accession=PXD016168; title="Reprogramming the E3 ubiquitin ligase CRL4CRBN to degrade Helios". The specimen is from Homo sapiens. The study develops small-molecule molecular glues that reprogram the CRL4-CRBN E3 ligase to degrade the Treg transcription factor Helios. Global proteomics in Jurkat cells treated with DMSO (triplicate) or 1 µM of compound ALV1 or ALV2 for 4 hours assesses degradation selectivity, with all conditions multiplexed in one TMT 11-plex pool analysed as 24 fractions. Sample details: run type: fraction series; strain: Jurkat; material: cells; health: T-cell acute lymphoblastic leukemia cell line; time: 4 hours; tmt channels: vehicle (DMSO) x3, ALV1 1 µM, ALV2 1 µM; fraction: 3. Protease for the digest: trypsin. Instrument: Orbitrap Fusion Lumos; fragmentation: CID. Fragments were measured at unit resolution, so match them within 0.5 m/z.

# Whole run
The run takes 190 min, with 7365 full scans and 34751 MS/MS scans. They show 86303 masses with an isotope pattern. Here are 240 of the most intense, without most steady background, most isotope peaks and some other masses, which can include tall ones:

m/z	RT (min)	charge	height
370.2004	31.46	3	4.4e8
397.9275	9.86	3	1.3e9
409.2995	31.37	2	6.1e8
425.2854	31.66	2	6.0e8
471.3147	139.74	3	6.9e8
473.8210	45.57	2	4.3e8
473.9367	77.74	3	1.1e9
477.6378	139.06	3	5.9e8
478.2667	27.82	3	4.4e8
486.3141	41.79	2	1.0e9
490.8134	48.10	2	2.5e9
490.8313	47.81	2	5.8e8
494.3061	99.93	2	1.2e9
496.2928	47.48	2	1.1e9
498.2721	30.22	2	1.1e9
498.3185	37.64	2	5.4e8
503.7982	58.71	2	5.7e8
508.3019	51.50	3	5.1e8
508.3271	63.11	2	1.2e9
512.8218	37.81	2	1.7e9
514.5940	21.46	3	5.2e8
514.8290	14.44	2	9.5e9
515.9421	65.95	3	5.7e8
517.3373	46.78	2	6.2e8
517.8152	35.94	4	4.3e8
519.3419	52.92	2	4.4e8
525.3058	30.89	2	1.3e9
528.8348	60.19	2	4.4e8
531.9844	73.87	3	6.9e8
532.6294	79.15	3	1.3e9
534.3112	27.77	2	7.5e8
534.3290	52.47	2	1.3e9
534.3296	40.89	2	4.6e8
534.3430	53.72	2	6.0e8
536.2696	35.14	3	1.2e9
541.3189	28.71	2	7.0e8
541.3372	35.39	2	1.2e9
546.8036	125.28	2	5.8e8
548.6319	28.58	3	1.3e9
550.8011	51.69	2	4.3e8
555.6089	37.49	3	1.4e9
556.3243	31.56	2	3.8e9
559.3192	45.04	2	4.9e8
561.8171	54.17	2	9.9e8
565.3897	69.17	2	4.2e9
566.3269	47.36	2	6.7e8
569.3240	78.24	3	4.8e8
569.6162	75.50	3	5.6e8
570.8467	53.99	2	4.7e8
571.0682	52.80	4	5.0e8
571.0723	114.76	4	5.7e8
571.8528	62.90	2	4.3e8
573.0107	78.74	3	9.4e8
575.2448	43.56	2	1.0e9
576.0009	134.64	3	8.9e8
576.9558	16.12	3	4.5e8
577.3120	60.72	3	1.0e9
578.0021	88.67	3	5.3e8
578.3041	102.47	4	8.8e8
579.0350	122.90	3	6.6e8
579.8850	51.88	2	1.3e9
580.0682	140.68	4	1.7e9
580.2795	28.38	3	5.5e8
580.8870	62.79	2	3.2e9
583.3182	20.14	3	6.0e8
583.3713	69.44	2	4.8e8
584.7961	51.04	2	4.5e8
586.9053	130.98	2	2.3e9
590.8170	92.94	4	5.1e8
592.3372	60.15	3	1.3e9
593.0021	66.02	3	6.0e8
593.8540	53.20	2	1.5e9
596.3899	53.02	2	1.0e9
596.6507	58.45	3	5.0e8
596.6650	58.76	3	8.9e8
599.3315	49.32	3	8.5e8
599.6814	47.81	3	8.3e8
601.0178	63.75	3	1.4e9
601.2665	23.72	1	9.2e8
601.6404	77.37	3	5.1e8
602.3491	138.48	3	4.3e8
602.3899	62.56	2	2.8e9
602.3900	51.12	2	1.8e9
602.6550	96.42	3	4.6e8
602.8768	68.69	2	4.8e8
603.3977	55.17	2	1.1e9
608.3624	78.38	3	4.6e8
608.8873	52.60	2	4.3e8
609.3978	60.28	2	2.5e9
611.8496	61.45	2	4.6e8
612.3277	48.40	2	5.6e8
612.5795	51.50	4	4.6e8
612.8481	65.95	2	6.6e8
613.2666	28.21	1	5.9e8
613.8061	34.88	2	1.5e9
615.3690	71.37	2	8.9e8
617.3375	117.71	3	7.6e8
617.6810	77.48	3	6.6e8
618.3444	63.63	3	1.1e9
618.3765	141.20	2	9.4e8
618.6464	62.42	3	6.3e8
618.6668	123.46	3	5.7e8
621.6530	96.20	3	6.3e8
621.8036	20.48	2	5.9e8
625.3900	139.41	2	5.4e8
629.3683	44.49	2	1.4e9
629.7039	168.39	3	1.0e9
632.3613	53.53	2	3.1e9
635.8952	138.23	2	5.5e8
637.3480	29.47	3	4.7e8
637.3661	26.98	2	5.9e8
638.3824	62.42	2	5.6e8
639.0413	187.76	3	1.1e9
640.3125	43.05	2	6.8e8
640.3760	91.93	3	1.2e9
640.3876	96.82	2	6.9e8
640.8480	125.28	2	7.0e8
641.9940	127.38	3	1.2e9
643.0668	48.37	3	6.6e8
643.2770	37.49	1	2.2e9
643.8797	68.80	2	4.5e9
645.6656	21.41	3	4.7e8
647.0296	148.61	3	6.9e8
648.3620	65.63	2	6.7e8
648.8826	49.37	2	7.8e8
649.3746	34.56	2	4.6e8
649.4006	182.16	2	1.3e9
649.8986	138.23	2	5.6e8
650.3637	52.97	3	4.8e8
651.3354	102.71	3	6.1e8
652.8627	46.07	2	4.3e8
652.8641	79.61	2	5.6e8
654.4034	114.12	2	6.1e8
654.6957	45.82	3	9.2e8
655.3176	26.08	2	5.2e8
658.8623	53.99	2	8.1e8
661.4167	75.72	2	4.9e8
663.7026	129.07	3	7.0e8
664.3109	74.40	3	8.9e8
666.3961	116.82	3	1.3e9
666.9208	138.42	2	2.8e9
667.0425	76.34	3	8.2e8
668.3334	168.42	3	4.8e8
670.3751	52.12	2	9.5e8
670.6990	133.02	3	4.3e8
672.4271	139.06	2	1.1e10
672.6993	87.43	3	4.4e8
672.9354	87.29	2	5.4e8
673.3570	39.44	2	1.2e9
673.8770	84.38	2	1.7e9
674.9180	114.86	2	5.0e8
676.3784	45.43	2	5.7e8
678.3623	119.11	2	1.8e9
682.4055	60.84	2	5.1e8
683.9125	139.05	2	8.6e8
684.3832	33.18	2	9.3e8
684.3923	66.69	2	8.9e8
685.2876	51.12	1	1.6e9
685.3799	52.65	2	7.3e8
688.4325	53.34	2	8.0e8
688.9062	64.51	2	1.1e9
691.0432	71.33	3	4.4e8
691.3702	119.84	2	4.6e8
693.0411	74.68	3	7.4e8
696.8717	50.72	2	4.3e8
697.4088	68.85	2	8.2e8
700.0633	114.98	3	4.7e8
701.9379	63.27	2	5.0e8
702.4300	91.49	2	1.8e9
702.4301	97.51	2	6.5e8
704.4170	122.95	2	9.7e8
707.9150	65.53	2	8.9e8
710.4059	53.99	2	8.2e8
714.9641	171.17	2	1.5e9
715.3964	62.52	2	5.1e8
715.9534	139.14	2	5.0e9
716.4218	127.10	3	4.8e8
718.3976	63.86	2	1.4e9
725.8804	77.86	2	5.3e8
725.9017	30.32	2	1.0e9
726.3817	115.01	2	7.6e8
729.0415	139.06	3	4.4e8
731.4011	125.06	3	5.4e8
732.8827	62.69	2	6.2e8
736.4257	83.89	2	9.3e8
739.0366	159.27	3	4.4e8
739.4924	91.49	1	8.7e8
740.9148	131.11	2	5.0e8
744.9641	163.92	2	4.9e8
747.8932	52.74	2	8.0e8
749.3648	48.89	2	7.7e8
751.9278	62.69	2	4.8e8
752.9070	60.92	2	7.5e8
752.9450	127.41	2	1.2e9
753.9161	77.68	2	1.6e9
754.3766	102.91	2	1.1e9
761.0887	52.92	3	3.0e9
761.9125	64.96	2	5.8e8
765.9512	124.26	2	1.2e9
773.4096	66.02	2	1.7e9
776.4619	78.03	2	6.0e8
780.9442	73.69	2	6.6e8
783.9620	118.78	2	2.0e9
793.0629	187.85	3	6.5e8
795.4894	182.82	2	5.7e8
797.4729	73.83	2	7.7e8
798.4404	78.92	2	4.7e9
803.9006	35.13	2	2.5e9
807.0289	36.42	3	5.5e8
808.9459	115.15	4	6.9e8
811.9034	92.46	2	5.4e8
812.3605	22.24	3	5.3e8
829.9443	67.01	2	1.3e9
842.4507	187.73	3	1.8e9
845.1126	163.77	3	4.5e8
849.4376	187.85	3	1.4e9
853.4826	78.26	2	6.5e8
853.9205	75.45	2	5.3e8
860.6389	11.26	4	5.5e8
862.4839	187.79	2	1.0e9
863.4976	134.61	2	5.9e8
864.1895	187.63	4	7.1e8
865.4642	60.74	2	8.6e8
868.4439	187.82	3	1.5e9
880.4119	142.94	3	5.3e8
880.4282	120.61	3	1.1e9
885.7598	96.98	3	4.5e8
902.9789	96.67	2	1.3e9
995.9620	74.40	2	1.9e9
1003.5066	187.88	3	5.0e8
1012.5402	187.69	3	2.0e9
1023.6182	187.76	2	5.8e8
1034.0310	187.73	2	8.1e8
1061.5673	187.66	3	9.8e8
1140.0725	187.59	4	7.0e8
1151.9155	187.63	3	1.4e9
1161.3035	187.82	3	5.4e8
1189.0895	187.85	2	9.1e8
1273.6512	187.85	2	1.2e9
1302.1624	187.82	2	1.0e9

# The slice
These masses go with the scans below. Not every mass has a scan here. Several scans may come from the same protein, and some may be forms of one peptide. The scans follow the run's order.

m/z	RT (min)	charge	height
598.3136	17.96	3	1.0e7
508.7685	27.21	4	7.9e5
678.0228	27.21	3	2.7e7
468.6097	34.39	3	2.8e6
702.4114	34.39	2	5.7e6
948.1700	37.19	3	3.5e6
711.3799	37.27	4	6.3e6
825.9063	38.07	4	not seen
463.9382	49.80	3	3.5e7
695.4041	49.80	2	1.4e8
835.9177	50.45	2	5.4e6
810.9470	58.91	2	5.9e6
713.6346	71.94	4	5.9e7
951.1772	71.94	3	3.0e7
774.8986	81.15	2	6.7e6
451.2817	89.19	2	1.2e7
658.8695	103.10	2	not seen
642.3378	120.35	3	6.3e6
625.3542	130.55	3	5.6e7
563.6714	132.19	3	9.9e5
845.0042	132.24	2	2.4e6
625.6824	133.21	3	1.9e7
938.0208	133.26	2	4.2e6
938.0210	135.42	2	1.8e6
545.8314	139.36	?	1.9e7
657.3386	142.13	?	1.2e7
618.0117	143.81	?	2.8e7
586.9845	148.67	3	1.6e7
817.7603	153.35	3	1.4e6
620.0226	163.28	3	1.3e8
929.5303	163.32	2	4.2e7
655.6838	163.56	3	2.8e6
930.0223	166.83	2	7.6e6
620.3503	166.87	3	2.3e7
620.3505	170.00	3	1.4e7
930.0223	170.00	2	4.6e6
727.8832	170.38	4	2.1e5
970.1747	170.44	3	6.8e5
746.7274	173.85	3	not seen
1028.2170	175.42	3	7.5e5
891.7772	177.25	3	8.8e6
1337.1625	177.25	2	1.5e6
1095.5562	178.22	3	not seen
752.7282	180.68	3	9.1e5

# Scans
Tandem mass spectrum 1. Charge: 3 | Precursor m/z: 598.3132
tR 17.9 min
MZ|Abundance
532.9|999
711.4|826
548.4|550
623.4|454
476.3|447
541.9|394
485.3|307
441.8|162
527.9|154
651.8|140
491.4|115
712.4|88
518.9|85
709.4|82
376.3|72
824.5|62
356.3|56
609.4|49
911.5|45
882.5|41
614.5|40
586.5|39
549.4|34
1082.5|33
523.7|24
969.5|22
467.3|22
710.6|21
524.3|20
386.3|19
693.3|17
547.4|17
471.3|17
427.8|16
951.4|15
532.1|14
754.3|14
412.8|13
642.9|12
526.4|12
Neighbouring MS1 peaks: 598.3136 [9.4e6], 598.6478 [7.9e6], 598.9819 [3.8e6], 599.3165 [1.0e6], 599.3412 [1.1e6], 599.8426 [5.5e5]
Best hit: [TMT6plex]-HDGTGGQSIYGDK[TMT6plex]
Estimated probability: 0.99
Source protein: E3 SUMO-protein ligase RanBP2 (RANBP2, P49792)
Explained peaks:
376.3: y1
491.4: y2
548.4: y3
711.4: y4
356.3: y4²⁺
824.5: y5
911.5: y6
882.5: b7
441.8: b7²⁺
969.5: b8
485.3: b8²⁺
1082.5: b9
541.9: b9²⁺
623.4: b10²⁺
651.8: b11²⁺
709.4: b12²⁺
476.3: b8-H2O²⁺
532.9: b9-H2O²⁺
614.5: b10-H2O²⁺
549.4: y3 13C
712.4: y4 13C

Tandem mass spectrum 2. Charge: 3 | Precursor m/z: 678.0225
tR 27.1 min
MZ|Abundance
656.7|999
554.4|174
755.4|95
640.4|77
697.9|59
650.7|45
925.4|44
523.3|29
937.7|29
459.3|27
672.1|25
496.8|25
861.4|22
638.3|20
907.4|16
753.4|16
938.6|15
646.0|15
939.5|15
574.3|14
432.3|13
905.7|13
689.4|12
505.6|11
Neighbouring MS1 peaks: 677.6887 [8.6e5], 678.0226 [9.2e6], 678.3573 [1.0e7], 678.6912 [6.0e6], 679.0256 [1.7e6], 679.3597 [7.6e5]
Best hit: [TMT6plex]-K[TMT6plex]IYEDGDDDM[Oxidation]K[TMT6plex]
Estimated probability: 0.99
Source protein: Calcyclin-binding protein (CACYBP, Q9HB71)
Explained peaks:
523.3: y2
638.3: y3
925.4: y6
496.8: b4²⁺
554.4: b5²⁺
640.4: b7²⁺
697.9: b8²⁺
755.4: b9²⁺
672.1: precursor-H2O³⁺

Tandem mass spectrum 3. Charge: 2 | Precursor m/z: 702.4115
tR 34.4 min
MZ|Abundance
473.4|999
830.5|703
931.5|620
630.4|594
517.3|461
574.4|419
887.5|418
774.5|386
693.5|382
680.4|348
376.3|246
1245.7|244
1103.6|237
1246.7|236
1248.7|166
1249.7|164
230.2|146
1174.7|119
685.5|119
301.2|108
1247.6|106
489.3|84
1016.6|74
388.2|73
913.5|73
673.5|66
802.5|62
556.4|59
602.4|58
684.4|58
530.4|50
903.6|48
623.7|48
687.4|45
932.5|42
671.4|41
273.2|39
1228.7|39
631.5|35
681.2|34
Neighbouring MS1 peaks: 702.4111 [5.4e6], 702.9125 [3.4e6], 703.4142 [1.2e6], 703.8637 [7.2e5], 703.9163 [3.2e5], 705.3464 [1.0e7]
Best hit: [TMT6plex]-ASELAETPK[TMT6plex]
Estimated probability: 0.99
Source protein: Speckle targeted PIP5K1A-regulated poly(A) polymerase (TUT1, Q9H6E5)
Explained peaks:
376.3: y1
473.4: y2
574.4: y3
774.5: y5
887.5: y6
1016.6: y7
1103.6: y8
301.2: b1
388.2: b2
517.3: b3
630.4: b4
830.5: b6
931.5: b7
556.4: y3-H2O
685.5: y4-H2O
684.4: b5-NH3
913.5: b7-H2O
273.2: a1
489.3: a3
602.4: a4
673.5: a5
802.5: a6
903.6: a7
693.5: precursor-H2O²⁺
631.5: b4 13C
932.5: b7 13C

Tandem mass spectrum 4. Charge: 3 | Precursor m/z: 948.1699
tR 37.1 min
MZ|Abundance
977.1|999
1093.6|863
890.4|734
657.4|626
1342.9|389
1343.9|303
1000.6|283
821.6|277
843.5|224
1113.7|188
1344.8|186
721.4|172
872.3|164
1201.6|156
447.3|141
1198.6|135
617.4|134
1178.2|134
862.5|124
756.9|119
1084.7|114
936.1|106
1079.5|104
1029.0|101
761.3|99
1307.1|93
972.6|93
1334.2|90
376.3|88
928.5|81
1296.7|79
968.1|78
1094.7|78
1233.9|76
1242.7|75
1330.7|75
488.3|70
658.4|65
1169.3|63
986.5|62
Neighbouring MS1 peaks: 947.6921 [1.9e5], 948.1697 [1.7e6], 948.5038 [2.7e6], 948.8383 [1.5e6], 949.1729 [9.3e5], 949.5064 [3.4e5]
Best hit: [TMT6plex]-EEEGSEPPK[TMT6plex]AETQEGEPIAK[TMT6plex]
Estimated probability: 0.99
Source protein: Peptidyl-prolyl cis-trans isomerase E (PPIE, Q9UNP9)
Explained peaks:
376.3: y1
447.3: y2
657.4: y4
843.5: y6
972.6: y7
1201.6: y9
1330.7: y10
928.5: y13²⁺
977.1: y14²⁺
1113.7: y17²⁺
1178.2: y18²⁺
1242.7: y19²⁺
488.3: b2
617.4: b3
761.3: b5
890.4: b6
721.4: b9²⁺
756.9: b10²⁺
821.6: b11²⁺
936.1: b13²⁺
1000.6: b14²⁺
1029.0: b15²⁺
1093.6: b16²⁺
1198.6: b18²⁺
968.1: y14-H2O²⁺
1169.3: y18-H2O²⁺
658.4: y4 13C

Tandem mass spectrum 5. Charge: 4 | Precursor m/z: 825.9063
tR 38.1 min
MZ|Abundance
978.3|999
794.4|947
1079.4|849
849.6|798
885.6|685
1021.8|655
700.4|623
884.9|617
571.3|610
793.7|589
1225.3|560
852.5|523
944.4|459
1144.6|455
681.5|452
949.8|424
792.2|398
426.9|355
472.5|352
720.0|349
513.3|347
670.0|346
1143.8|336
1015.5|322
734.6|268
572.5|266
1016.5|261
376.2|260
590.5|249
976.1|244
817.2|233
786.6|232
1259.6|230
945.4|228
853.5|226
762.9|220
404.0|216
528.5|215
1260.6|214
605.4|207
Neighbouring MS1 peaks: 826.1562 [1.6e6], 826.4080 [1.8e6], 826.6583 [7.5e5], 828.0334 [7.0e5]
Best hit: [TMT6plex]-NQVEEDAEDSGEADDEEK[TMT6plex]PEIHK[TMT6plex]
Estimated probability: 0.99
Source protein: WD repeat and HMG-box DNA-binding protein 1 (WDHD1, O75717)
Explained peaks:
376.2: y1
513.3: y2
852.5: y5
426.9: y5²⁺
605.4: y6²⁺
670.0: y7²⁺
734.6: y8²⁺
849.6: y10²⁺
884.9: y11²⁺
590.5: y11³⁺
949.8: y12²⁺
978.3: y13²⁺
1021.8: y14²⁺
681.5: y14³⁺
1079.4: y15²⁺
720.0: y15³⁺
1143.8: y16²⁺
762.9: y16³⁺
786.6: y17³⁺
571.3: b3
700.4: b4
944.4: b6
1015.5: b7
1144.6: b8
1259.6: b9
1225.3: b18²⁺
976.1: b22³⁺
853.5: y5 13C
945.4: b6 13C
1016.5: b7 13C
1260.6: b9 13C

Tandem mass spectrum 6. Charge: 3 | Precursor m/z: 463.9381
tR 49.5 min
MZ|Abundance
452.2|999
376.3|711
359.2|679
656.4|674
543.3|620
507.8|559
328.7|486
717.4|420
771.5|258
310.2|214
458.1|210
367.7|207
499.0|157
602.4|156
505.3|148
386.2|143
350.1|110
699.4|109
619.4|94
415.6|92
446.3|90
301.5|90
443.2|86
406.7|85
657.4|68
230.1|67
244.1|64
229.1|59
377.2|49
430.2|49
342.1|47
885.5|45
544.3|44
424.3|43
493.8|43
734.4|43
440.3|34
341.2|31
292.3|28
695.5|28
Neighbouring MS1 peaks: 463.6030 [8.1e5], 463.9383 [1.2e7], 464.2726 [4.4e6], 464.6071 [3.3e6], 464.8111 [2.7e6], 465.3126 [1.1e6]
Best hit: [TMT6plex]-AELLDNEK[TMT6plex]
Estimated probability: 0.99
Source protein: Calcyclin-binding protein (CACYBP, Q9HB71)
Explained peaks:
376.3: y1
505.3: y2
619.4: y3
310.2: y3²⁺
734.4: y4
367.7: y4²⁺
424.3: y5²⁺
430.2: b2
543.3: b3
656.4: b4
328.7: b4²⁺
771.5: b5
386.2: b5²⁺
885.5: b6
443.2: b6²⁺
507.8: b7²⁺
602.4: y3-NH3
499.0: b7-H2O²⁺
458.1: precursor-H2O³⁺
377.2: y1 13C
544.3: b3 13C
657.4: b4 13C

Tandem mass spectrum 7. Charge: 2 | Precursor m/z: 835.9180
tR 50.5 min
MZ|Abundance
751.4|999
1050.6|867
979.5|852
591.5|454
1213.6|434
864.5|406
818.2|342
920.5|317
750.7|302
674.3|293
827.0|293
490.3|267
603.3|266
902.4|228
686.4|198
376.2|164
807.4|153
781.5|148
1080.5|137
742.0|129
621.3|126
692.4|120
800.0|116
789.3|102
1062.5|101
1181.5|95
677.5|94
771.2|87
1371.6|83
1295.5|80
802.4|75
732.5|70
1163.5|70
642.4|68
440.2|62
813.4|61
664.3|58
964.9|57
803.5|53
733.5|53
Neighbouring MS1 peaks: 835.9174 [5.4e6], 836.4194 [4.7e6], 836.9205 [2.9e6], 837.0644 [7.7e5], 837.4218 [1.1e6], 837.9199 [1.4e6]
Best hit: GIEGTYADLC[Carbamidomethyl]TNK[TMT6plex]
Estimated probability: 0.99
Source protein: Long-chain-fatty-acid--CoA ligase 6 (ACSL6, Q9UKU0)
Explained peaks:
376.2: y1
490.3: y2
591.5: y3
751.4: y4
864.5: y5
979.5: y6
1050.6: y7
1213.6: y8
1371.6: y10
686.4: y10²⁺
750.7: y11²⁺
621.3: b6
692.4: b7
807.4: b8
920.5: b9
1080.5: b10
1181.5: b11
1295.5: b12
677.5: y10-H2O²⁺
742.0: y11-H2O²⁺
440.2: b5-H2O
603.3: b6-H2O
674.3: b7-H2O
789.3: b8-H2O
902.4: b9-H2O
1062.5: b10-H2O
1163.5: b11-H2O
664.3: a7
827.0: precursor-H2O²⁺

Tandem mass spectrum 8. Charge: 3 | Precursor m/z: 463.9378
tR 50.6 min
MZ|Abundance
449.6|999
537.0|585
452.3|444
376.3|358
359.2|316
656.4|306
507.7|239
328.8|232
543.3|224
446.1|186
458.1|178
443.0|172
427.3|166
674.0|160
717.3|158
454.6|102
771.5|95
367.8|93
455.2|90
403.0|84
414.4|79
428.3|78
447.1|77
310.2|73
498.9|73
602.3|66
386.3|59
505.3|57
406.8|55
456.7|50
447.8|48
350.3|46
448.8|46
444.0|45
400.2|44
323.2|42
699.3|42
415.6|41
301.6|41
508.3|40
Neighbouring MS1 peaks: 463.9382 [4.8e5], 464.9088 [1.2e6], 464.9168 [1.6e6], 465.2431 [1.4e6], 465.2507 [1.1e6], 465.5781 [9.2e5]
Same precursor as scan 6. Shared peaks include that scan's b4²⁺, b5, b5²⁺, b7²⁺, y1, y2, y3²⁺ and y4²⁺.
Best hit: [TMT6plex]-AELLDNEK[TMT6plex]
Estimated probability: 0.99
Source protein: Calcyclin-binding protein (CACYBP, Q9HB71)
Explained peaks:
376.3: y1
505.3: y2
310.2: y3²⁺
367.8: y4²⁺
543.3: b3
656.4: b4
328.8: b4²⁺
771.5: b5
386.3: b5²⁺
507.7: b7²⁺
602.3: y3-NH3
717.3: y4-NH3
458.1: precursor-H2O³⁺

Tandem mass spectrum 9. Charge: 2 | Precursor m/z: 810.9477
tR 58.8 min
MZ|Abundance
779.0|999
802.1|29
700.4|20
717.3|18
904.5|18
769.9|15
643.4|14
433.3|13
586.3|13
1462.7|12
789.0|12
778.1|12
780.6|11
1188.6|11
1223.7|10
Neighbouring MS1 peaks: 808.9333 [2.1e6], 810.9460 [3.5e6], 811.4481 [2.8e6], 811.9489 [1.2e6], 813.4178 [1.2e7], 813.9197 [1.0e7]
Best hit: [TMT6plex]-PASTMGM[Oxidation]GPLGK[TMT6plex]
Estimated probability: 0.90
Source protein: Treacle protein (TCOF1, Q13428)
Explained peaks:
433.3: y2
643.4: y4
700.4: y5
586.3: b4
717.3: b5
1188.6: b10
802.1: precursor-H2O²⁺

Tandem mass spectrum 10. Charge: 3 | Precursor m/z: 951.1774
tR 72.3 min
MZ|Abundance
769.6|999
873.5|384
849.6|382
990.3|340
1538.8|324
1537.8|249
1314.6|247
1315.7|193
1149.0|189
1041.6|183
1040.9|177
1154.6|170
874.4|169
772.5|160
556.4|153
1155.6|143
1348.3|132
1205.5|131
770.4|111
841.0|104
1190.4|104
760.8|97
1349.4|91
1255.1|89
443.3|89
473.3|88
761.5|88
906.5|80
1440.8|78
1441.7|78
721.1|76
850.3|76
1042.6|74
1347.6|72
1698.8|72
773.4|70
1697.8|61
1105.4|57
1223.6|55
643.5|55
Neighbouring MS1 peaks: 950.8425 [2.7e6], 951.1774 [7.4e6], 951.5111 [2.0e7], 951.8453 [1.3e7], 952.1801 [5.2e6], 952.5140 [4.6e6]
Best hit: [TMT6plex]-NVLSETPAIC[Carbamidomethyl]PPQNTENQRPK[TMT6plex]
Estimated probability: 0.99
Source protein: WD repeat and HMG-box DNA-binding protein 1 (WDHD1, O75717)
Explained peaks:
473.3: y2
1440.8: y10
721.1: y10²⁺
1537.8: y11
769.6: y11²⁺
1697.8: y12
849.6: y12²⁺
990.3: y15²⁺
1040.9: y16²⁺
1105.4: y17²⁺
1149.0: y18²⁺
1205.5: y19²⁺
1255.1: y20²⁺
443.3: b2
556.4: b3
643.5: b4
772.5: b5
873.5: b6
1041.6: b8
1154.6: b9
1314.6: b10
1190.4: b19²⁺
773.4: b5 13C
874.4: b6 13C
1042.6: b8 13C
1155.6: b9 13C
1315.7: b10 13C
1441.7: y10 13C
1698.8: y12 13C

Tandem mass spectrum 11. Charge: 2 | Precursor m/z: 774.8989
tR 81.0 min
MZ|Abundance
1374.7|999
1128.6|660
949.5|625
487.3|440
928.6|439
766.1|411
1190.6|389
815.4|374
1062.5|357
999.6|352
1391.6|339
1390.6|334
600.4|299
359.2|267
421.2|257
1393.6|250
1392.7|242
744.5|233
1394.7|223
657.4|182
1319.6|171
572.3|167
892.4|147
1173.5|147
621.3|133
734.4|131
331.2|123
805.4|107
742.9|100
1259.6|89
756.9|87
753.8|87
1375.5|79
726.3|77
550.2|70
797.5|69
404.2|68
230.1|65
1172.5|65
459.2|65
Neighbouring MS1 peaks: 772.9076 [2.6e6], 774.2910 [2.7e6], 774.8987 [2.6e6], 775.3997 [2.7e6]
Best hit: [TMT6plex]-EQLGSALAEMDR
Estimated probability: 0.99
Source protein: Diacylglycerol kinase delta (DGKD, Q16760)
Explained peaks:
421.2: y3
550.2: y4
621.3: y5
734.4: y6
805.4: y7
892.4: y8
949.5: y9
1062.5: y10
1190.6: y11
359.2: b1
487.3: b2
600.4: b3
657.4: b4
744.5: b5
815.4: b6
928.6: b7
999.6: b8
1128.6: b9
1259.6: b10
1374.7: b11
404.2: y3-NH3
1172.5: y11-H2O
1173.5: y11-NH3
726.3: b5-H2O
797.5: b6-H2O
331.2: a1
459.2: a2
572.3: a3
766.1: precursor-H2O²⁺
1375.5: b11 13C

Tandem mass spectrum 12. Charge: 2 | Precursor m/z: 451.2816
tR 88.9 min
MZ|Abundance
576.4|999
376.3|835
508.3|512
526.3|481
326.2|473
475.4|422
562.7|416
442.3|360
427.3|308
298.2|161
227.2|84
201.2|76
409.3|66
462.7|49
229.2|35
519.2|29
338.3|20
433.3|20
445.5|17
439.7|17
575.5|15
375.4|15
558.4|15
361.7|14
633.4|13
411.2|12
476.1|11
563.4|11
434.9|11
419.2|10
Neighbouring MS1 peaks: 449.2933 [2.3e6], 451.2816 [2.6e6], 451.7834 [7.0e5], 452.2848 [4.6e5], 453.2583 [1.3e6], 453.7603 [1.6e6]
Best hit: no peptide assigned

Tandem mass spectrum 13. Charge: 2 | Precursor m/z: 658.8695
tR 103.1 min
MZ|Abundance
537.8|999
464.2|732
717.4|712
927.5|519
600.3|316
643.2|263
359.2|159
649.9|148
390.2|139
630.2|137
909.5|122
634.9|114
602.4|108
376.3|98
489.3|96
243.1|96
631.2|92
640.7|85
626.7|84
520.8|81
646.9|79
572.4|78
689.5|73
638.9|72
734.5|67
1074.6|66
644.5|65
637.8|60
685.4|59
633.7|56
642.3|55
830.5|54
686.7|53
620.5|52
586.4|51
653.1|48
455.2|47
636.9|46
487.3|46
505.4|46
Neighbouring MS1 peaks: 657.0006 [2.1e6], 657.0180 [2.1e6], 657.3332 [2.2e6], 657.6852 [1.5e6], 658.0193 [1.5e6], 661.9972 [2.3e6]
Best hit: IEFPLPDEK[TMT6plex]
Estimated probability: 0.99
Source protein: 26S proteasome regulatory subunit 4 (PSMC1, P62191)
Explained peaks:
376.3: y1
505.4: y2
717.4: y4
830.5: y5
927.5: y6
464.2: y6²⁺
1074.6: y7
537.8: y7²⁺
243.1: b2
390.2: b3
600.3: b5
909.5: y6-H2O
572.4: a5
359.2: y1-NH3 or y4²⁺
602.4: y8²⁺ or y3-H2O
649.9: precursor-H2O²⁺

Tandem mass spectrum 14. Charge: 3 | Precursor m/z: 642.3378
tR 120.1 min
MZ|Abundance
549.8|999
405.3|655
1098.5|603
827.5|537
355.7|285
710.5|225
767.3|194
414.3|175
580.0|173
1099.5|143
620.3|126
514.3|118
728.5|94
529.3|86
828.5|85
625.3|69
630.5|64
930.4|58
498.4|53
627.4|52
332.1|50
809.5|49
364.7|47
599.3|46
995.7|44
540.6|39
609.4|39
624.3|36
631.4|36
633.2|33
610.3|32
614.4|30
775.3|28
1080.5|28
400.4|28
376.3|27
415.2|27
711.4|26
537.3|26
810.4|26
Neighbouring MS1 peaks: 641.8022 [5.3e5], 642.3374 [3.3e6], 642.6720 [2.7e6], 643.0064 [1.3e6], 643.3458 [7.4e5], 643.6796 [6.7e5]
Best hit: [TMT6plex]-NAVITVPAYFN[Deamidated]DSQR
Estimated probability: 0.50
Lower-ranked matches: [TMT6plex]-NAVITVPAYFNDSQ[Deamidated]R, probability 0.50
Source protein: Heat shock 70 kDa protein 1A (HSPA1A, P0DMV8) (or a close relative)
Explained peaks, assuming the first:
620.3: y5
767.3: y6
930.4: y7
1098.5: y9
549.8: y9²⁺
514.3: b3
627.4: b4
728.5: b5
827.5: b6
414.3: b6²⁺
995.7: b8
498.4: b8²⁺
580.0: b9²⁺
1080.5: y9-H2O
609.4: b4-H2O
710.5: b5-H2O
809.5: b6-H2O
810.4: b6-H2O 13C
828.5: b6 13C
1099.5: y9 13C

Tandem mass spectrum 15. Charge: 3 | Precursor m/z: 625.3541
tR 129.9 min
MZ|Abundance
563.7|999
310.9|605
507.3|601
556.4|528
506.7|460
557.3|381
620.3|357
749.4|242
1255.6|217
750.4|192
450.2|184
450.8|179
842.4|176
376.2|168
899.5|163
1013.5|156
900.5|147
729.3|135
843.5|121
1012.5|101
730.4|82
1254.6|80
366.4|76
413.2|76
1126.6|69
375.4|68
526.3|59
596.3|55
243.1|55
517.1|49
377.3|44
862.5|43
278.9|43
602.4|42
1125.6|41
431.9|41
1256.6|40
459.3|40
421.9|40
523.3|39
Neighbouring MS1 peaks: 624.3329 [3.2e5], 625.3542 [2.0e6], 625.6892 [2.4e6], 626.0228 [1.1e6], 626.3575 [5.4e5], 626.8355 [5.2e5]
Best hit: [TMT6plex]-DNNGVIGLLEPM[Oxidation]K[TMT6plex]
Estimated probability: 0.99
Source protein: Regulator of chromosome condensation (RCC1, P18754)
Explained peaks:
376.2: y1
523.3: y2
620.3: y3
310.9: y3²⁺
749.4: y4
375.4: y4²⁺
862.5: y5
431.9: y5²⁺
517.1: y7²⁺
459.3: b2
729.3: b5
842.4: b6
421.9: b6²⁺
899.5: b7
450.2: b7²⁺
1012.5: b8
506.7: b8²⁺
1125.6: b9
563.7: b9²⁺
1254.6: b10
377.3: y1 13C
730.4: b5 13C
843.5: b6 13C

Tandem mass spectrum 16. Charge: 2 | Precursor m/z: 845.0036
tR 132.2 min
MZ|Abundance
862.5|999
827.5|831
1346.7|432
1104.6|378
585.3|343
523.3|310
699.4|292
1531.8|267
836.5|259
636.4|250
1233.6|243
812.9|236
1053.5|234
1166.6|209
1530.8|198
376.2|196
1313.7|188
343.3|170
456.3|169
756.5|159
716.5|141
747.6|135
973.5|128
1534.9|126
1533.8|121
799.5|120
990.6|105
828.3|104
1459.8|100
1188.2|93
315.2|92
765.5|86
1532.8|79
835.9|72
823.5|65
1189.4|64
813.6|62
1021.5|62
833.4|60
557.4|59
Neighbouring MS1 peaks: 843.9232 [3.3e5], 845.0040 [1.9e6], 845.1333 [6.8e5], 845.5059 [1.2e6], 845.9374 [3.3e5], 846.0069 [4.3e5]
Best hit: [TMT6plex]-ILENQPEIFK[TMT6plex]
Estimated probability: 0.99
Source protein: Leishmanolysin-like peptidase (LMLN, Q96KR4)
Explained peaks:
376.2: y1
523.3: y2
636.4: y3
765.5: y4
862.5: y5
990.6: y6
1104.6: y7
1233.6: y8
1346.7: y9
343.3: b1
456.3: b2
585.3: b3
699.4: b4
827.5: b5
1053.5: b7
1166.6: b8
1313.7: b9
973.5: y6-NH3
315.2: a1
557.4: a3
799.5: a5
835.9: precursor-H2O²⁺
828.3: b5 13C

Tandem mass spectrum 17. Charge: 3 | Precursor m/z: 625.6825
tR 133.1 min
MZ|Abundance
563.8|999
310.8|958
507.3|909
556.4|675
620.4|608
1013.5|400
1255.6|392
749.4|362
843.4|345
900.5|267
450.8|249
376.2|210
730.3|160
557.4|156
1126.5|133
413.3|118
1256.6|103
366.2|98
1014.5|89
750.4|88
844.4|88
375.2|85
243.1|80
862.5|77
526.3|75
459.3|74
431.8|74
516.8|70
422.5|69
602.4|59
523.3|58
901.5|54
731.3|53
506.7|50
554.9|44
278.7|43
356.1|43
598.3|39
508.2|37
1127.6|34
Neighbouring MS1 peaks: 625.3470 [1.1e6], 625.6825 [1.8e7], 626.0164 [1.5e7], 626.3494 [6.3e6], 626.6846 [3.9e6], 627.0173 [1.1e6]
Relative to scan 15, this peptide measures about 0.99 Da heavier. Shared peaks include scan 15's y2, y3, y3²⁺, y4, y4²⁺, y5, y5²⁺ and y7²⁺.
Best hit: [TMT6plex]-DNN[Deamidated]GVIGLLEPM[Oxidation]K[TMT6plex]
Estimated probability: 0.90
Source protein: Regulator of chromosome condensation (RCC1, P18754)
Explained peaks:
376.2: y1
523.3: y2
620.4: y3
310.8: y3²⁺
749.4: y4
375.2: y4²⁺
862.5: y5
431.8: y5²⁺
516.8: y7²⁺
459.3: b2
730.3: b5
843.4: b6
422.5: b6²⁺
900.5: b7
450.8: b7²⁺
1013.5: b8
507.3: b8²⁺
1126.5: b9
563.8: b9²⁺
1255.6: b10
602.4: y3-H2O
413.3: b6-H2O²⁺
554.9: b9-H2O²⁺
366.2: b5²⁺ or y4-H2O²⁺
844.4: b6 13C
901.5: b7 13C
1014.5: b8 13C
1127.6: b9 13C
1256.6: b10 13C

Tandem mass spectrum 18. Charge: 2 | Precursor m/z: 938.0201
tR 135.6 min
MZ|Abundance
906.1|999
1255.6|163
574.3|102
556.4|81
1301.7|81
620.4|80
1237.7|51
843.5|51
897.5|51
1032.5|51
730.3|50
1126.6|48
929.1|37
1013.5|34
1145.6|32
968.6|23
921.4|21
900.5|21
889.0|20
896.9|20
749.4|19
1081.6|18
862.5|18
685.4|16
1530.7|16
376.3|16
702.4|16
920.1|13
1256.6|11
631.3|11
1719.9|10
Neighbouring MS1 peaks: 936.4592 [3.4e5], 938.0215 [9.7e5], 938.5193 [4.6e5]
The same neutral mass as scan 17, in a different charge state, but 3 min later. The peaks in common include scan 17's b7, b8, b9, b10, y1, y3, y4 and y5.
Best hit: [TMT6plex]-DNN[Deamidated]GVIGLLEPM[Oxidation]K[TMT6plex]
Estimated probability: 0.90
Lower-ranked matches: [TMT6plex]-DN[Deamidated]NGVIGLLEPM[Oxidation]K[TMT6plex], probability 0.05
Source protein: Regulator of chromosome condensation (RCC1, P18754)
Explained peaks, assuming the first:
376.3: y1
620.4: y3
749.4: y4
862.5: y5
1032.5: y7
1145.6: y8
1301.7: y10
574.3: b3
631.3: b4
730.3: b5
843.5: b6
900.5: b7
1013.5: b8
1126.6: b9
1255.6: b10
556.4: b3-H2O
1237.7: b10-H2O
702.4: a5
929.1: precursor-H2O²⁺
1256.6: b10 13C

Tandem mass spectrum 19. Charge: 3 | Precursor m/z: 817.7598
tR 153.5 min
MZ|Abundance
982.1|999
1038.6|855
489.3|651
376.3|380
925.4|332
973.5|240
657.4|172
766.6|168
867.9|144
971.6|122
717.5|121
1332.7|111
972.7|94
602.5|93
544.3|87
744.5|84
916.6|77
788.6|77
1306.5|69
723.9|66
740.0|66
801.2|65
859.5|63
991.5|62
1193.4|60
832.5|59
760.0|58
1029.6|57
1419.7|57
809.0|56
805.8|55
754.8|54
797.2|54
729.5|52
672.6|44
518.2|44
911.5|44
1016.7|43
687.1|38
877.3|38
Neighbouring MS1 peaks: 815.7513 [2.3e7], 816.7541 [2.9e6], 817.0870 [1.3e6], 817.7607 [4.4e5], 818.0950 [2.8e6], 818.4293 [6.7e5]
Best hit: [TMT6plex]-SNILSDNPDFSDEADIIK[TMT6plex]
Estimated probability: 0.99
Source protein: WD repeat and HMG-box DNA-binding protein 1 (WDHD1, O75717)
Explained peaks:
376.3: y1
489.3: y2
602.5: y3
717.5: y4
788.6: y5
740.0: y11²⁺
544.3: b3
657.4: b4
744.5: b5
859.5: b6
973.5: b7
1332.7: b10
1419.7: b11
832.5: b13²⁺
867.9: b14²⁺
925.4: b15²⁺
982.1: b16²⁺
1038.6: b17²⁺
916.6: b15-H2O²⁺
1029.6: b17-H2O²⁺

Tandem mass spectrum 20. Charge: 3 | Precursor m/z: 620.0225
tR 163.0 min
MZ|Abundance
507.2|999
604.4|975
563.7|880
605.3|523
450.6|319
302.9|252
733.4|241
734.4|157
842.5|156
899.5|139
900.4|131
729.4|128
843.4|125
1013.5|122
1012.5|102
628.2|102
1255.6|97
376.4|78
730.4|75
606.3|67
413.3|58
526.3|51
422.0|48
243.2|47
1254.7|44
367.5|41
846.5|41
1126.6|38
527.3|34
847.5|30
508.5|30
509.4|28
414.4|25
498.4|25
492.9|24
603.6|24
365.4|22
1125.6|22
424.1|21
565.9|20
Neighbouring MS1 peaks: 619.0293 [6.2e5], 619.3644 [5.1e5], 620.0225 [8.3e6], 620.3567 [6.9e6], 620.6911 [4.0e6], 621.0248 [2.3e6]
Against scan 15, this peptide measures about 15.99 Da lighter. Shared peaks include that scan's b6²⁺, b7, b7²⁺, b8, b9, b9²⁺, b10 and y1. Moved by the same mass, divided by the ion's charge: that scan's y3 to 604.4, y3²⁺ to 302.9, y4 to 733.4, y5 to 846.5.
Best hit: [TMT6plex]-DNNGVIGLLEPMK[TMT6plex]
Estimated probability: 0.99
Source protein: Regulator of chromosome condensation (RCC1, P18754)
Explained peaks:
376.4: y1
604.4: y3
302.9: y3²⁺
733.4: y4
846.5: y5
729.4: b5
842.5: b6
422.0: b6²⁺
899.5: b7
450.6: b7²⁺
1012.5: b8
1125.6: b9
563.7: b9²⁺
1254.7: b10
628.2: b10²⁺
507.2: b8²⁺ or y2
730.4: b5 13C

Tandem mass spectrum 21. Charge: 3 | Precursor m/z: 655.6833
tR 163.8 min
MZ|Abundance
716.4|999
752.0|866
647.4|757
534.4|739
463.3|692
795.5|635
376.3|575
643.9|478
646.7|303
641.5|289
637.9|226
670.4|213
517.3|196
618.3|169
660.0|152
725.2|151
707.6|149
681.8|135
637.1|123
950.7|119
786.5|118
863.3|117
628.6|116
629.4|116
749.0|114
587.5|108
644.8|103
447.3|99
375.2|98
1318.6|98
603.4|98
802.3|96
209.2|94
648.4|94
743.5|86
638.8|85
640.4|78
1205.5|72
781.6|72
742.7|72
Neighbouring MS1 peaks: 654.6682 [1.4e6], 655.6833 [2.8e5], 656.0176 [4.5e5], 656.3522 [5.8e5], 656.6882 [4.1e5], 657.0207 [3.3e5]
Best hit: not identified

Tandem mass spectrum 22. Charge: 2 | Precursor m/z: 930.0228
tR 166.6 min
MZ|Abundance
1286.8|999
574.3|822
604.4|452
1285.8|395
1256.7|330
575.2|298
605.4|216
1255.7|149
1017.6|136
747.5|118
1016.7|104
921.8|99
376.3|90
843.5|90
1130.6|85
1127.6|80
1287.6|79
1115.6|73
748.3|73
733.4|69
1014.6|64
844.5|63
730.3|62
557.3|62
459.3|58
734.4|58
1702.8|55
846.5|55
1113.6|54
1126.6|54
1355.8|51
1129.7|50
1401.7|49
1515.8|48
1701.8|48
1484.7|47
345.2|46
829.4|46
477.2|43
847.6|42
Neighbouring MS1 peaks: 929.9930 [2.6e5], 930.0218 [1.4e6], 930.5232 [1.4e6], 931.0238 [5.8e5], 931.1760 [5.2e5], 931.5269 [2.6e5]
Against scan 20, this peptide measures about 0.99 Da heavier. Recurring here: scan 20's y1, y3, y4 and y5.
Best hit: [TMT6plex]-DNN[Deamidated]GVIGLLEPMK[TMT6plex]
Estimated probability: 0.98
Source protein: Regulator of chromosome condensation (RCC1, P18754)
Explained peaks:
376.3: y1
604.4: y3
733.4: y4
846.5: y5
1016.7: y7
1129.7: y8
1285.8: y10
345.2: b1
459.3: b2
574.3: b3
730.3: b5
843.5: b6
1126.6: b9
1255.7: b10
557.3: b3-NH3
921.8: precursor-NH3²⁺
575.2: b3 13C
605.4: y3 13C
844.5: b6 13C

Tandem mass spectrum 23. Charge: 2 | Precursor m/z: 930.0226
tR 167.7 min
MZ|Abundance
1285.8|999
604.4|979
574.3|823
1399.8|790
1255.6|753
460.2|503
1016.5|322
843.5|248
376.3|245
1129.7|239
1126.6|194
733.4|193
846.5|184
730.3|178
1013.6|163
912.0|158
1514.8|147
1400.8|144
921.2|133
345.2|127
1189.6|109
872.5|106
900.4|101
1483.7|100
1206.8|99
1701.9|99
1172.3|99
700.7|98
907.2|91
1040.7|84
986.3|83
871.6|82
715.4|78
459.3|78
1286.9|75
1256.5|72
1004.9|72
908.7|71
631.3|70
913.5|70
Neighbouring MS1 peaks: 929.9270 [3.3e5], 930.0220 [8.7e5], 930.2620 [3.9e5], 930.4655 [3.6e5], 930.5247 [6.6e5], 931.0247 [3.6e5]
The same precursor as scan 22. The peaks in common include that scan's b10, y1, y3, y4, y5, y7, y8 and y10.
Best hit: [TMT6plex]-DNN[Deamidated]GVIGLLEPMK[TMT6plex]
Estimated probability: 0.98
Source protein: Regulator of chromosome condensation (RCC1, P18754)
Explained peaks:
376.3: y1
604.4: y3
733.4: y4
846.5: y5
1016.5: y7
1129.7: y8
1285.8: y10
1400.8: y11
1514.8: y12
345.2: b1
459.3: b2
574.3: b3
631.3: b4
730.3: b5
843.5: b6
900.4: b7
1013.6: b8
1126.6: b9
1255.6: b10
1483.7: b12
715.4: y4-H2O
872.5: a7
921.2: precursor-H2O²⁺
1256.5: b10 13C
1286.9: y10 13C

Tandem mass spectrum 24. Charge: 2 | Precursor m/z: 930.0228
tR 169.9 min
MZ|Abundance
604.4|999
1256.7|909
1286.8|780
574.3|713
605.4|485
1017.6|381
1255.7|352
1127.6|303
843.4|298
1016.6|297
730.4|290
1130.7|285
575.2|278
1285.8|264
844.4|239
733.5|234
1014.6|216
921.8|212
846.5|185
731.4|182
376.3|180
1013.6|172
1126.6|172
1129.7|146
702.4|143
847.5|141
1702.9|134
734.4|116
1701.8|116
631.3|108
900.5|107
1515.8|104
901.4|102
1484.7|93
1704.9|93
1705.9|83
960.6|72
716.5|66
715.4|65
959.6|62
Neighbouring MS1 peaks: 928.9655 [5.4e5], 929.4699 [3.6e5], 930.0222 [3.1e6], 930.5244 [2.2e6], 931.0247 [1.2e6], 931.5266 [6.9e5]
The same precursor as scan 22, but 3 min later. Recurring here: scan 22's b10, y1, y3, y4, y5, y7, y8 and y10.
Best hit: [TMT6plex]-DNN[Deamidated]GVIGLLEPMK[TMT6plex]
Estimated probability: 0.95
Source protein: Regulator of chromosome condensation (RCC1, P18754)
Explained peaks:
376.3: y1
604.4: y3
733.5: y4
846.5: y5
959.6: y6
1016.6: y7
1129.7: y8
1285.8: y10
574.3: b3
631.3: b4
730.4: b5
843.4: b6
900.5: b7
1013.6: b8
1126.6: b9
1255.7: b10
715.4: y4-H2O
716.5: y4-NH3
702.4: a5
921.8: precursor-NH3²⁺
575.2: b3 13C
605.4: y3 13C
734.4: y4 13C

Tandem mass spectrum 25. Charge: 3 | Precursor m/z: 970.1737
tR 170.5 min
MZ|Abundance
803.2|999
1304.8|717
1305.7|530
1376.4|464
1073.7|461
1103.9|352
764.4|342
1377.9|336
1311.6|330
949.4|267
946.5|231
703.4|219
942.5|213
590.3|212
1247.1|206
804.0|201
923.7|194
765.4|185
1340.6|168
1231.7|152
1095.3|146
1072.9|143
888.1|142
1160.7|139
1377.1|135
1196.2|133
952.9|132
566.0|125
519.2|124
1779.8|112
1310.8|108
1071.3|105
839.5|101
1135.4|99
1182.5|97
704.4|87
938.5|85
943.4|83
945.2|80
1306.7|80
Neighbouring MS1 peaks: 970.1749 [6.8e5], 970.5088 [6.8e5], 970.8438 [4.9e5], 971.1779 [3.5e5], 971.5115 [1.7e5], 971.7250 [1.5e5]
Best hit: [TMT6plex]-AFAALPSSRPVYDIQSPDFAEELR
Estimated probability: 0.90
Source protein: Protein scribble homolog (SCRIB, Q14160)
Explained peaks:
764.4: y6
1103.9: y19²⁺
519.2: b3
590.3: b4
703.4: b5
566.0: b9²⁺
803.2: b13²⁺
923.7: b15²⁺
1072.9: b18²⁺
1182.5: b20²⁺
1247.1: b21²⁺
1311.6: b22²⁺
946.5: a8
1304.8: y23²⁺ or y11
704.4: b5 13C
765.4: y6 13C

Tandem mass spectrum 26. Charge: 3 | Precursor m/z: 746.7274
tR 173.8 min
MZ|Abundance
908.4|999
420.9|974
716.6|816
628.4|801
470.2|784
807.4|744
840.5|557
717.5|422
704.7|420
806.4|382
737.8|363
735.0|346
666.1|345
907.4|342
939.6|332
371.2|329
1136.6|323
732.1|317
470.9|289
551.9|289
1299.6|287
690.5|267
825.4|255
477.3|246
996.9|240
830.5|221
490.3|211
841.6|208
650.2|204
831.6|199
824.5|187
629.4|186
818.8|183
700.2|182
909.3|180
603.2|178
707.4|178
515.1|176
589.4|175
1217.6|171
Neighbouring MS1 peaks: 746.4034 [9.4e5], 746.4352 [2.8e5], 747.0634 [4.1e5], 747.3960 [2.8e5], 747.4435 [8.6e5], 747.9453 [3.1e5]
Best hit: [TMT6plex]-GAQAAIVVYDITN[Ammonia-loss]TDTFAR
Estimated probability: 0.35
Lower-ranked matches: none of these, probability 0.65
Source protein: Ras-related protein Rab-5C (RAB5C, P51148), if the peptide is right
Explained peaks:
807.4: y7
908.4: y8
1136.6: y10
1299.6: y11
650.2: y11²⁺
700.2: y12²⁺
628.4: b5
840.5: b7
939.6: b8
551.9: b9²⁺
1217.6: b10
666.1: b11²⁺
716.6: b12²⁺
996.9: b17²⁺
477.3: y4-NH3
707.4: b12-H2O²⁺
806.4: y14²⁺ or b14-H2O²⁺
629.4: b5 13C
909.3: y8 13C

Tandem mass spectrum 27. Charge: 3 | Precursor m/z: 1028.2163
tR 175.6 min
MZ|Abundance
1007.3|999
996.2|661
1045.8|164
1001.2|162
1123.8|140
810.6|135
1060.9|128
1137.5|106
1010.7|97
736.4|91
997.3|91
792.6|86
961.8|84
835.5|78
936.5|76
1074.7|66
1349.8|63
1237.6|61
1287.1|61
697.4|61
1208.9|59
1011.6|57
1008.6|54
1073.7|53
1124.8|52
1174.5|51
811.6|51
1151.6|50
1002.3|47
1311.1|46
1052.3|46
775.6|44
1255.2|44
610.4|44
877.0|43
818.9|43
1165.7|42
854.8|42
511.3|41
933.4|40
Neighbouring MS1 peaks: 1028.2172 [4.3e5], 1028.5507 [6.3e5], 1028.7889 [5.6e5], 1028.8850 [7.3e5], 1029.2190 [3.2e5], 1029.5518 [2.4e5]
Best hit: [TMT6plex]-PALVSIPEDVVQAEAGGM[Oxidation]HTVC[Carbamidomethyl]LSK[TMT6plex]
Estimated probability: 0.90
Source protein: Regulator of chromosome condensation (RCC1, P18754)
Explained peaks:
736.4: y4
835.5: y5
936.5: y6
1073.7: y7
1137.5: y19²⁺
1237.6: y21²⁺
1287.1: y22²⁺
511.3: b3
610.4: b4
697.4: b5
810.6: b6
1151.6: b9
1349.8: b11
792.6: b6-H2O
996.2: b18-H2O²⁺
811.6: b6 13C

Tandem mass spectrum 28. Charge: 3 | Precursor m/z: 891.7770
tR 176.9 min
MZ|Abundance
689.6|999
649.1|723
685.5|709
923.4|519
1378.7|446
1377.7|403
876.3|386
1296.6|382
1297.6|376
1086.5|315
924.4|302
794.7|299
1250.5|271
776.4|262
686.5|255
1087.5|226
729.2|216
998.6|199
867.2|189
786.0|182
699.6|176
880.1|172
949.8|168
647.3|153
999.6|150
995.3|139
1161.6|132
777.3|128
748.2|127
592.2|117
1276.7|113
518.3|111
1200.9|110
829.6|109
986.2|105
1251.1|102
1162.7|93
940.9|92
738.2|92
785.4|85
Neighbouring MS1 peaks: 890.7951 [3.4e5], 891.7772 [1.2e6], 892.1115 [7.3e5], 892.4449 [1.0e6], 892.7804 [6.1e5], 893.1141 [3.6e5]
Best hit: [TMT6plex]-IQTLPSEYDTPLYFEEDEVR
Estimated probability: 0.99
Source protein: Actin-histidine N-methyltransferase (SETD3, Q86TU7)
Explained peaks:
518.3: y4
647.3: y5
776.4: y6
923.4: y7
1086.5: y8
1296.6: y10
649.1: y10²⁺
699.6: y11²⁺
995.3: y16²⁺
685.5: b4
998.6: b7
1161.6: b8
1276.7: b9
1377.7: b10
689.6: b10²⁺
738.2: b11²⁺
794.7: b12²⁺
876.3: b13²⁺
949.8: b14²⁺
1200.9: b18²⁺
1250.5: b19²⁺
829.6: y13-H2O²⁺
867.2: b13-H2O²⁺
686.5: b4 13C
777.3: y6 13C
924.4: y7 13C
999.6: b7 13C
1087.5: y8 13C
1162.7: b8 13C
1297.6: y10 13C

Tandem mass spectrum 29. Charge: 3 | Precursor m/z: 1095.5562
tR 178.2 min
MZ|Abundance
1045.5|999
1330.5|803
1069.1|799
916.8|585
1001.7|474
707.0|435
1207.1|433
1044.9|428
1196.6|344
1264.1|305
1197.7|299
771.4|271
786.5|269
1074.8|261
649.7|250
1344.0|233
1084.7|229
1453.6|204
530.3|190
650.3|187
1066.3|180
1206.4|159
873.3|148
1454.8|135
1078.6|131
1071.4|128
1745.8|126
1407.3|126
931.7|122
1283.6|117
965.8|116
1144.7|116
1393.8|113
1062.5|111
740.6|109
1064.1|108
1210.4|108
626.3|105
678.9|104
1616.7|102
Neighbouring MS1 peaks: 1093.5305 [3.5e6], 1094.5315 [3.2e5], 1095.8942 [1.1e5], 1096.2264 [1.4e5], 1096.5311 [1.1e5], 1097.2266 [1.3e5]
Best hit: ELEQVC[Carbamidomethyl]NPIISGLYQGAGGPGPGGFGAQGPK[TMT6plex]
Estimated probability: 0.90
Source protein: Heat shock 70 kDa protein 1A (HSPA1A, P0DMV8)
Explained peaks:
530.3: y3
786.5: y6
1144.7: y10
650.3: y12²⁺
707.0: y14²⁺
916.8: y18²⁺
1001.7: y20²⁺
1045.5: y21²⁺
1207.1: y24²⁺
1264.1: y25²⁺
1344.0: y26²⁺
873.3: b7
1196.6: b10
1283.6: b11
1453.6: b13
1616.7: b14
965.8: b18²⁺
1071.4: b21²⁺
1197.7: b10 13C
1454.8: b13 13C

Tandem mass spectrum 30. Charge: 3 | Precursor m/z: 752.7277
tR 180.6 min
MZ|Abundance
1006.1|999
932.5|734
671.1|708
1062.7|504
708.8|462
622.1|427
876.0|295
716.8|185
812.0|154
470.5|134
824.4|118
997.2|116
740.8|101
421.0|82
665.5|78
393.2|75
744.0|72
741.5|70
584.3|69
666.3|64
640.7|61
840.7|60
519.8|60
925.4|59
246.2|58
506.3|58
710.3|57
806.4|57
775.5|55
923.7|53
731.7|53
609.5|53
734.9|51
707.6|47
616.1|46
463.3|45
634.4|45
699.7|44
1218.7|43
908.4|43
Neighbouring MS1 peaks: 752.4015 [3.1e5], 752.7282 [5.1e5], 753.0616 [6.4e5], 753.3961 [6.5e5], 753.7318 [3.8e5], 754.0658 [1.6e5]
Best hit: unknown

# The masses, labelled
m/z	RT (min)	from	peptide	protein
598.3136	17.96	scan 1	[TMT6plex]-HDGTGGQSIYGDK[TMT6plex]	RANBP2
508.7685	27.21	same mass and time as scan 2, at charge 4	[TMT6plex]-K[TMT6plex]IYEDGDDDM[Oxidation]K[TMT6plex]	CACYBP
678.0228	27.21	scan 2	[TMT6plex]-K[TMT6plex]IYEDGDDDM[Oxidation]K[TMT6plex]	CACYBP
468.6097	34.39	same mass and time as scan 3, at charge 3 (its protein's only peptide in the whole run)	[TMT6plex]-ASELAETPK[TMT6plex]	TUT1 (rests on one peptide)
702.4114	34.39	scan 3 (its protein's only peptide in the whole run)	[TMT6plex]-ASELAETPK[TMT6plex]	TUT1 (rests on one peptide)
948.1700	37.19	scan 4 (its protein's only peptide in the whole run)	[TMT6plex]-EEEGSEPPK[TMT6plex]AETQEGEPIAK[TMT6plex]	PPIE (rests on one peptide)
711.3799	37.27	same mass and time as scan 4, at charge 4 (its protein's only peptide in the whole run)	[TMT6plex]-EEEGSEPPK[TMT6plex]AETQEGEPIAK[TMT6plex]	PPIE (rests on one peptide)
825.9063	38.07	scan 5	[TMT6plex]-NQVEEDAEDSGEADDEEK[TMT6plex]PEIHK[TMT6plex]	WDHD1
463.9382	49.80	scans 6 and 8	[TMT6plex]-AELLDNEK[TMT6plex]	CACYBP
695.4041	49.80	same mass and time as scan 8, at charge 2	[TMT6plex]-AELLDNEK[TMT6plex]	CACYBP
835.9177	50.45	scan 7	GIEGTYADLC[Carbamidomethyl]TNK[TMT6plex]	ACSL6
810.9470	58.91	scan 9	[TMT6plex]-PASTMGM[Oxidation]GPLGK[TMT6plex]	TCOF1
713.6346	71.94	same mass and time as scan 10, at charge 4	[TMT6plex]-NVLSETPAIC[Carbamidomethyl]PPQNTENQRPK[TMT6plex]	WDHD1
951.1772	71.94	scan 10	[TMT6plex]-NVLSETPAIC[Carbamidomethyl]PPQNTENQRPK[TMT6plex]	WDHD1
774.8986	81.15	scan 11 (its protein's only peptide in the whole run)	[TMT6plex]-EQLGSALAEMDR	DGKD (rests on one peptide)
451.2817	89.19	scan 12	unknown	-
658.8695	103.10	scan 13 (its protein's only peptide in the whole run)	IEFPLPDEK[TMT6plex]	PSMC1 (rests on one peptide)
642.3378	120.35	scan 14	[TMT6plex]-NAVITVPAYFN[Deamidated]DSQR (site uncertain)	HSPA1A (or a close relative)
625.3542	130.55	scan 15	[TMT6plex]-DNNGVIGLLEPM[Oxidation]K[TMT6plex]	RCC1
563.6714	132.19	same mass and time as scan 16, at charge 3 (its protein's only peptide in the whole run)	[TMT6plex]-ILENQPEIFK[TMT6plex]	LMLN (rests on one peptide)
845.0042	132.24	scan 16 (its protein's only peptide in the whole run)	[TMT6plex]-ILENQPEIFK[TMT6plex]	LMLN (rests on one peptide)
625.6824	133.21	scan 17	[TMT6plex]-DNN[Deamidated]GVIGLLEPM[Oxidation]K[TMT6plex]	RCC1
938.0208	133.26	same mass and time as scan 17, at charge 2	[TMT6plex]-DNN[Deamidated]GVIGLLEPM[Oxidation]K[TMT6plex]	RCC1
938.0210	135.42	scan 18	[TMT6plex]-DNN[Deamidated]GVIGLLEPM[Oxidation]K[TMT6plex] (site uncertain)	RCC1
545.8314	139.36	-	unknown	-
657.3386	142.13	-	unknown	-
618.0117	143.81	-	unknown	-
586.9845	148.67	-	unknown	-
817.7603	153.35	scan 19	[TMT6plex]-SNILSDNPDFSDEADIIK[TMT6plex]	WDHD1
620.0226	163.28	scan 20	[TMT6plex]-DNNGVIGLLEPMK[TMT6plex]	RCC1
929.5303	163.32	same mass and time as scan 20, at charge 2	[TMT6plex]-DNNGVIGLLEPMK[TMT6plex]	RCC1
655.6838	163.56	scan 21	unknown	-
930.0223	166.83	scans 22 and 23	[TMT6plex]-DNN[Deamidated]GVIGLLEPMK[TMT6plex]	RCC1
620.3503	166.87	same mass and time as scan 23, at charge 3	[TMT6plex]-DNN[Deamidated]GVIGLLEPMK[TMT6plex]	RCC1
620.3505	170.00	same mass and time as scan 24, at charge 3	[TMT6plex]-DNN[Deamidated]GVIGLLEPMK[TMT6plex]	RCC1
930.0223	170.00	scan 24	[TMT6plex]-DNN[Deamidated]GVIGLLEPMK[TMT6plex]	RCC1
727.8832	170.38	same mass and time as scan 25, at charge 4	[TMT6plex]-AFAALPSSRPVYDIQSPDFAEELR	SCRIB
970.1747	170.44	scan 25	[TMT6plex]-AFAALPSSRPVYDIQSPDFAEELR	SCRIB
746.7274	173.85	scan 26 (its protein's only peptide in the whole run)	[TMT6plex]-GAQAAIVVYDITN[Ammonia-loss]TDTFAR (only a guess)	RAB5C, if the peptide is right (rests on one peptide)
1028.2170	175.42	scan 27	[TMT6plex]-PALVSIPEDVVQAEAGGM[Oxidation]HTVC[Carbamidomethyl]LSK[TMT6plex]	RCC1
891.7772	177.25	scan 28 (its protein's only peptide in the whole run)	[TMT6plex]-IQTLPSEYDTPLYFEEDEVR	SETD3 (rests on one peptide)
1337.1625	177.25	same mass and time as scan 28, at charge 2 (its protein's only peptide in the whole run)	[TMT6plex]-IQTLPSEYDTPLYFEEDEVR	SETD3 (rests on one peptide)
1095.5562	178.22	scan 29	ELEQVC[Carbamidomethyl]NPIISGLYQGAGGPGPGGFGAQGPK[TMT6plex]	HSPA1A
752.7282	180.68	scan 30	unknown	-

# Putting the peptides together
- Scans 2, 6 and 8: 2 peptides of Calcyclin-binding protein (CACYBP, Q9HB71). These scans cover residues 52-59 and 197-207 of its 228 residues.
- Scans 5, 10 and 19: 3 peptides of WD repeat and HMG-box DNA-binding protein 1 (WDHD1, O75717). These scans cover residues 859-881, 999-1019 and 1031-1048 of its 1129 residues.
- Scans 14 and 29: 2 peptides of Heat shock 70 kDa protein 1A (HSPA1A, P0DMV8). These scans cover residues 141-155 and 598-628 of its 641 residues. 1 of the peptides could also come from a close relative.
- Scans 15, 17, 18, 20, 22, 23, 24 and 27: 2 peptides of Regulator of chromosome condensation (RCC1, P18754). These scans cover residues 60-84 and 148-160 of its 421 residues.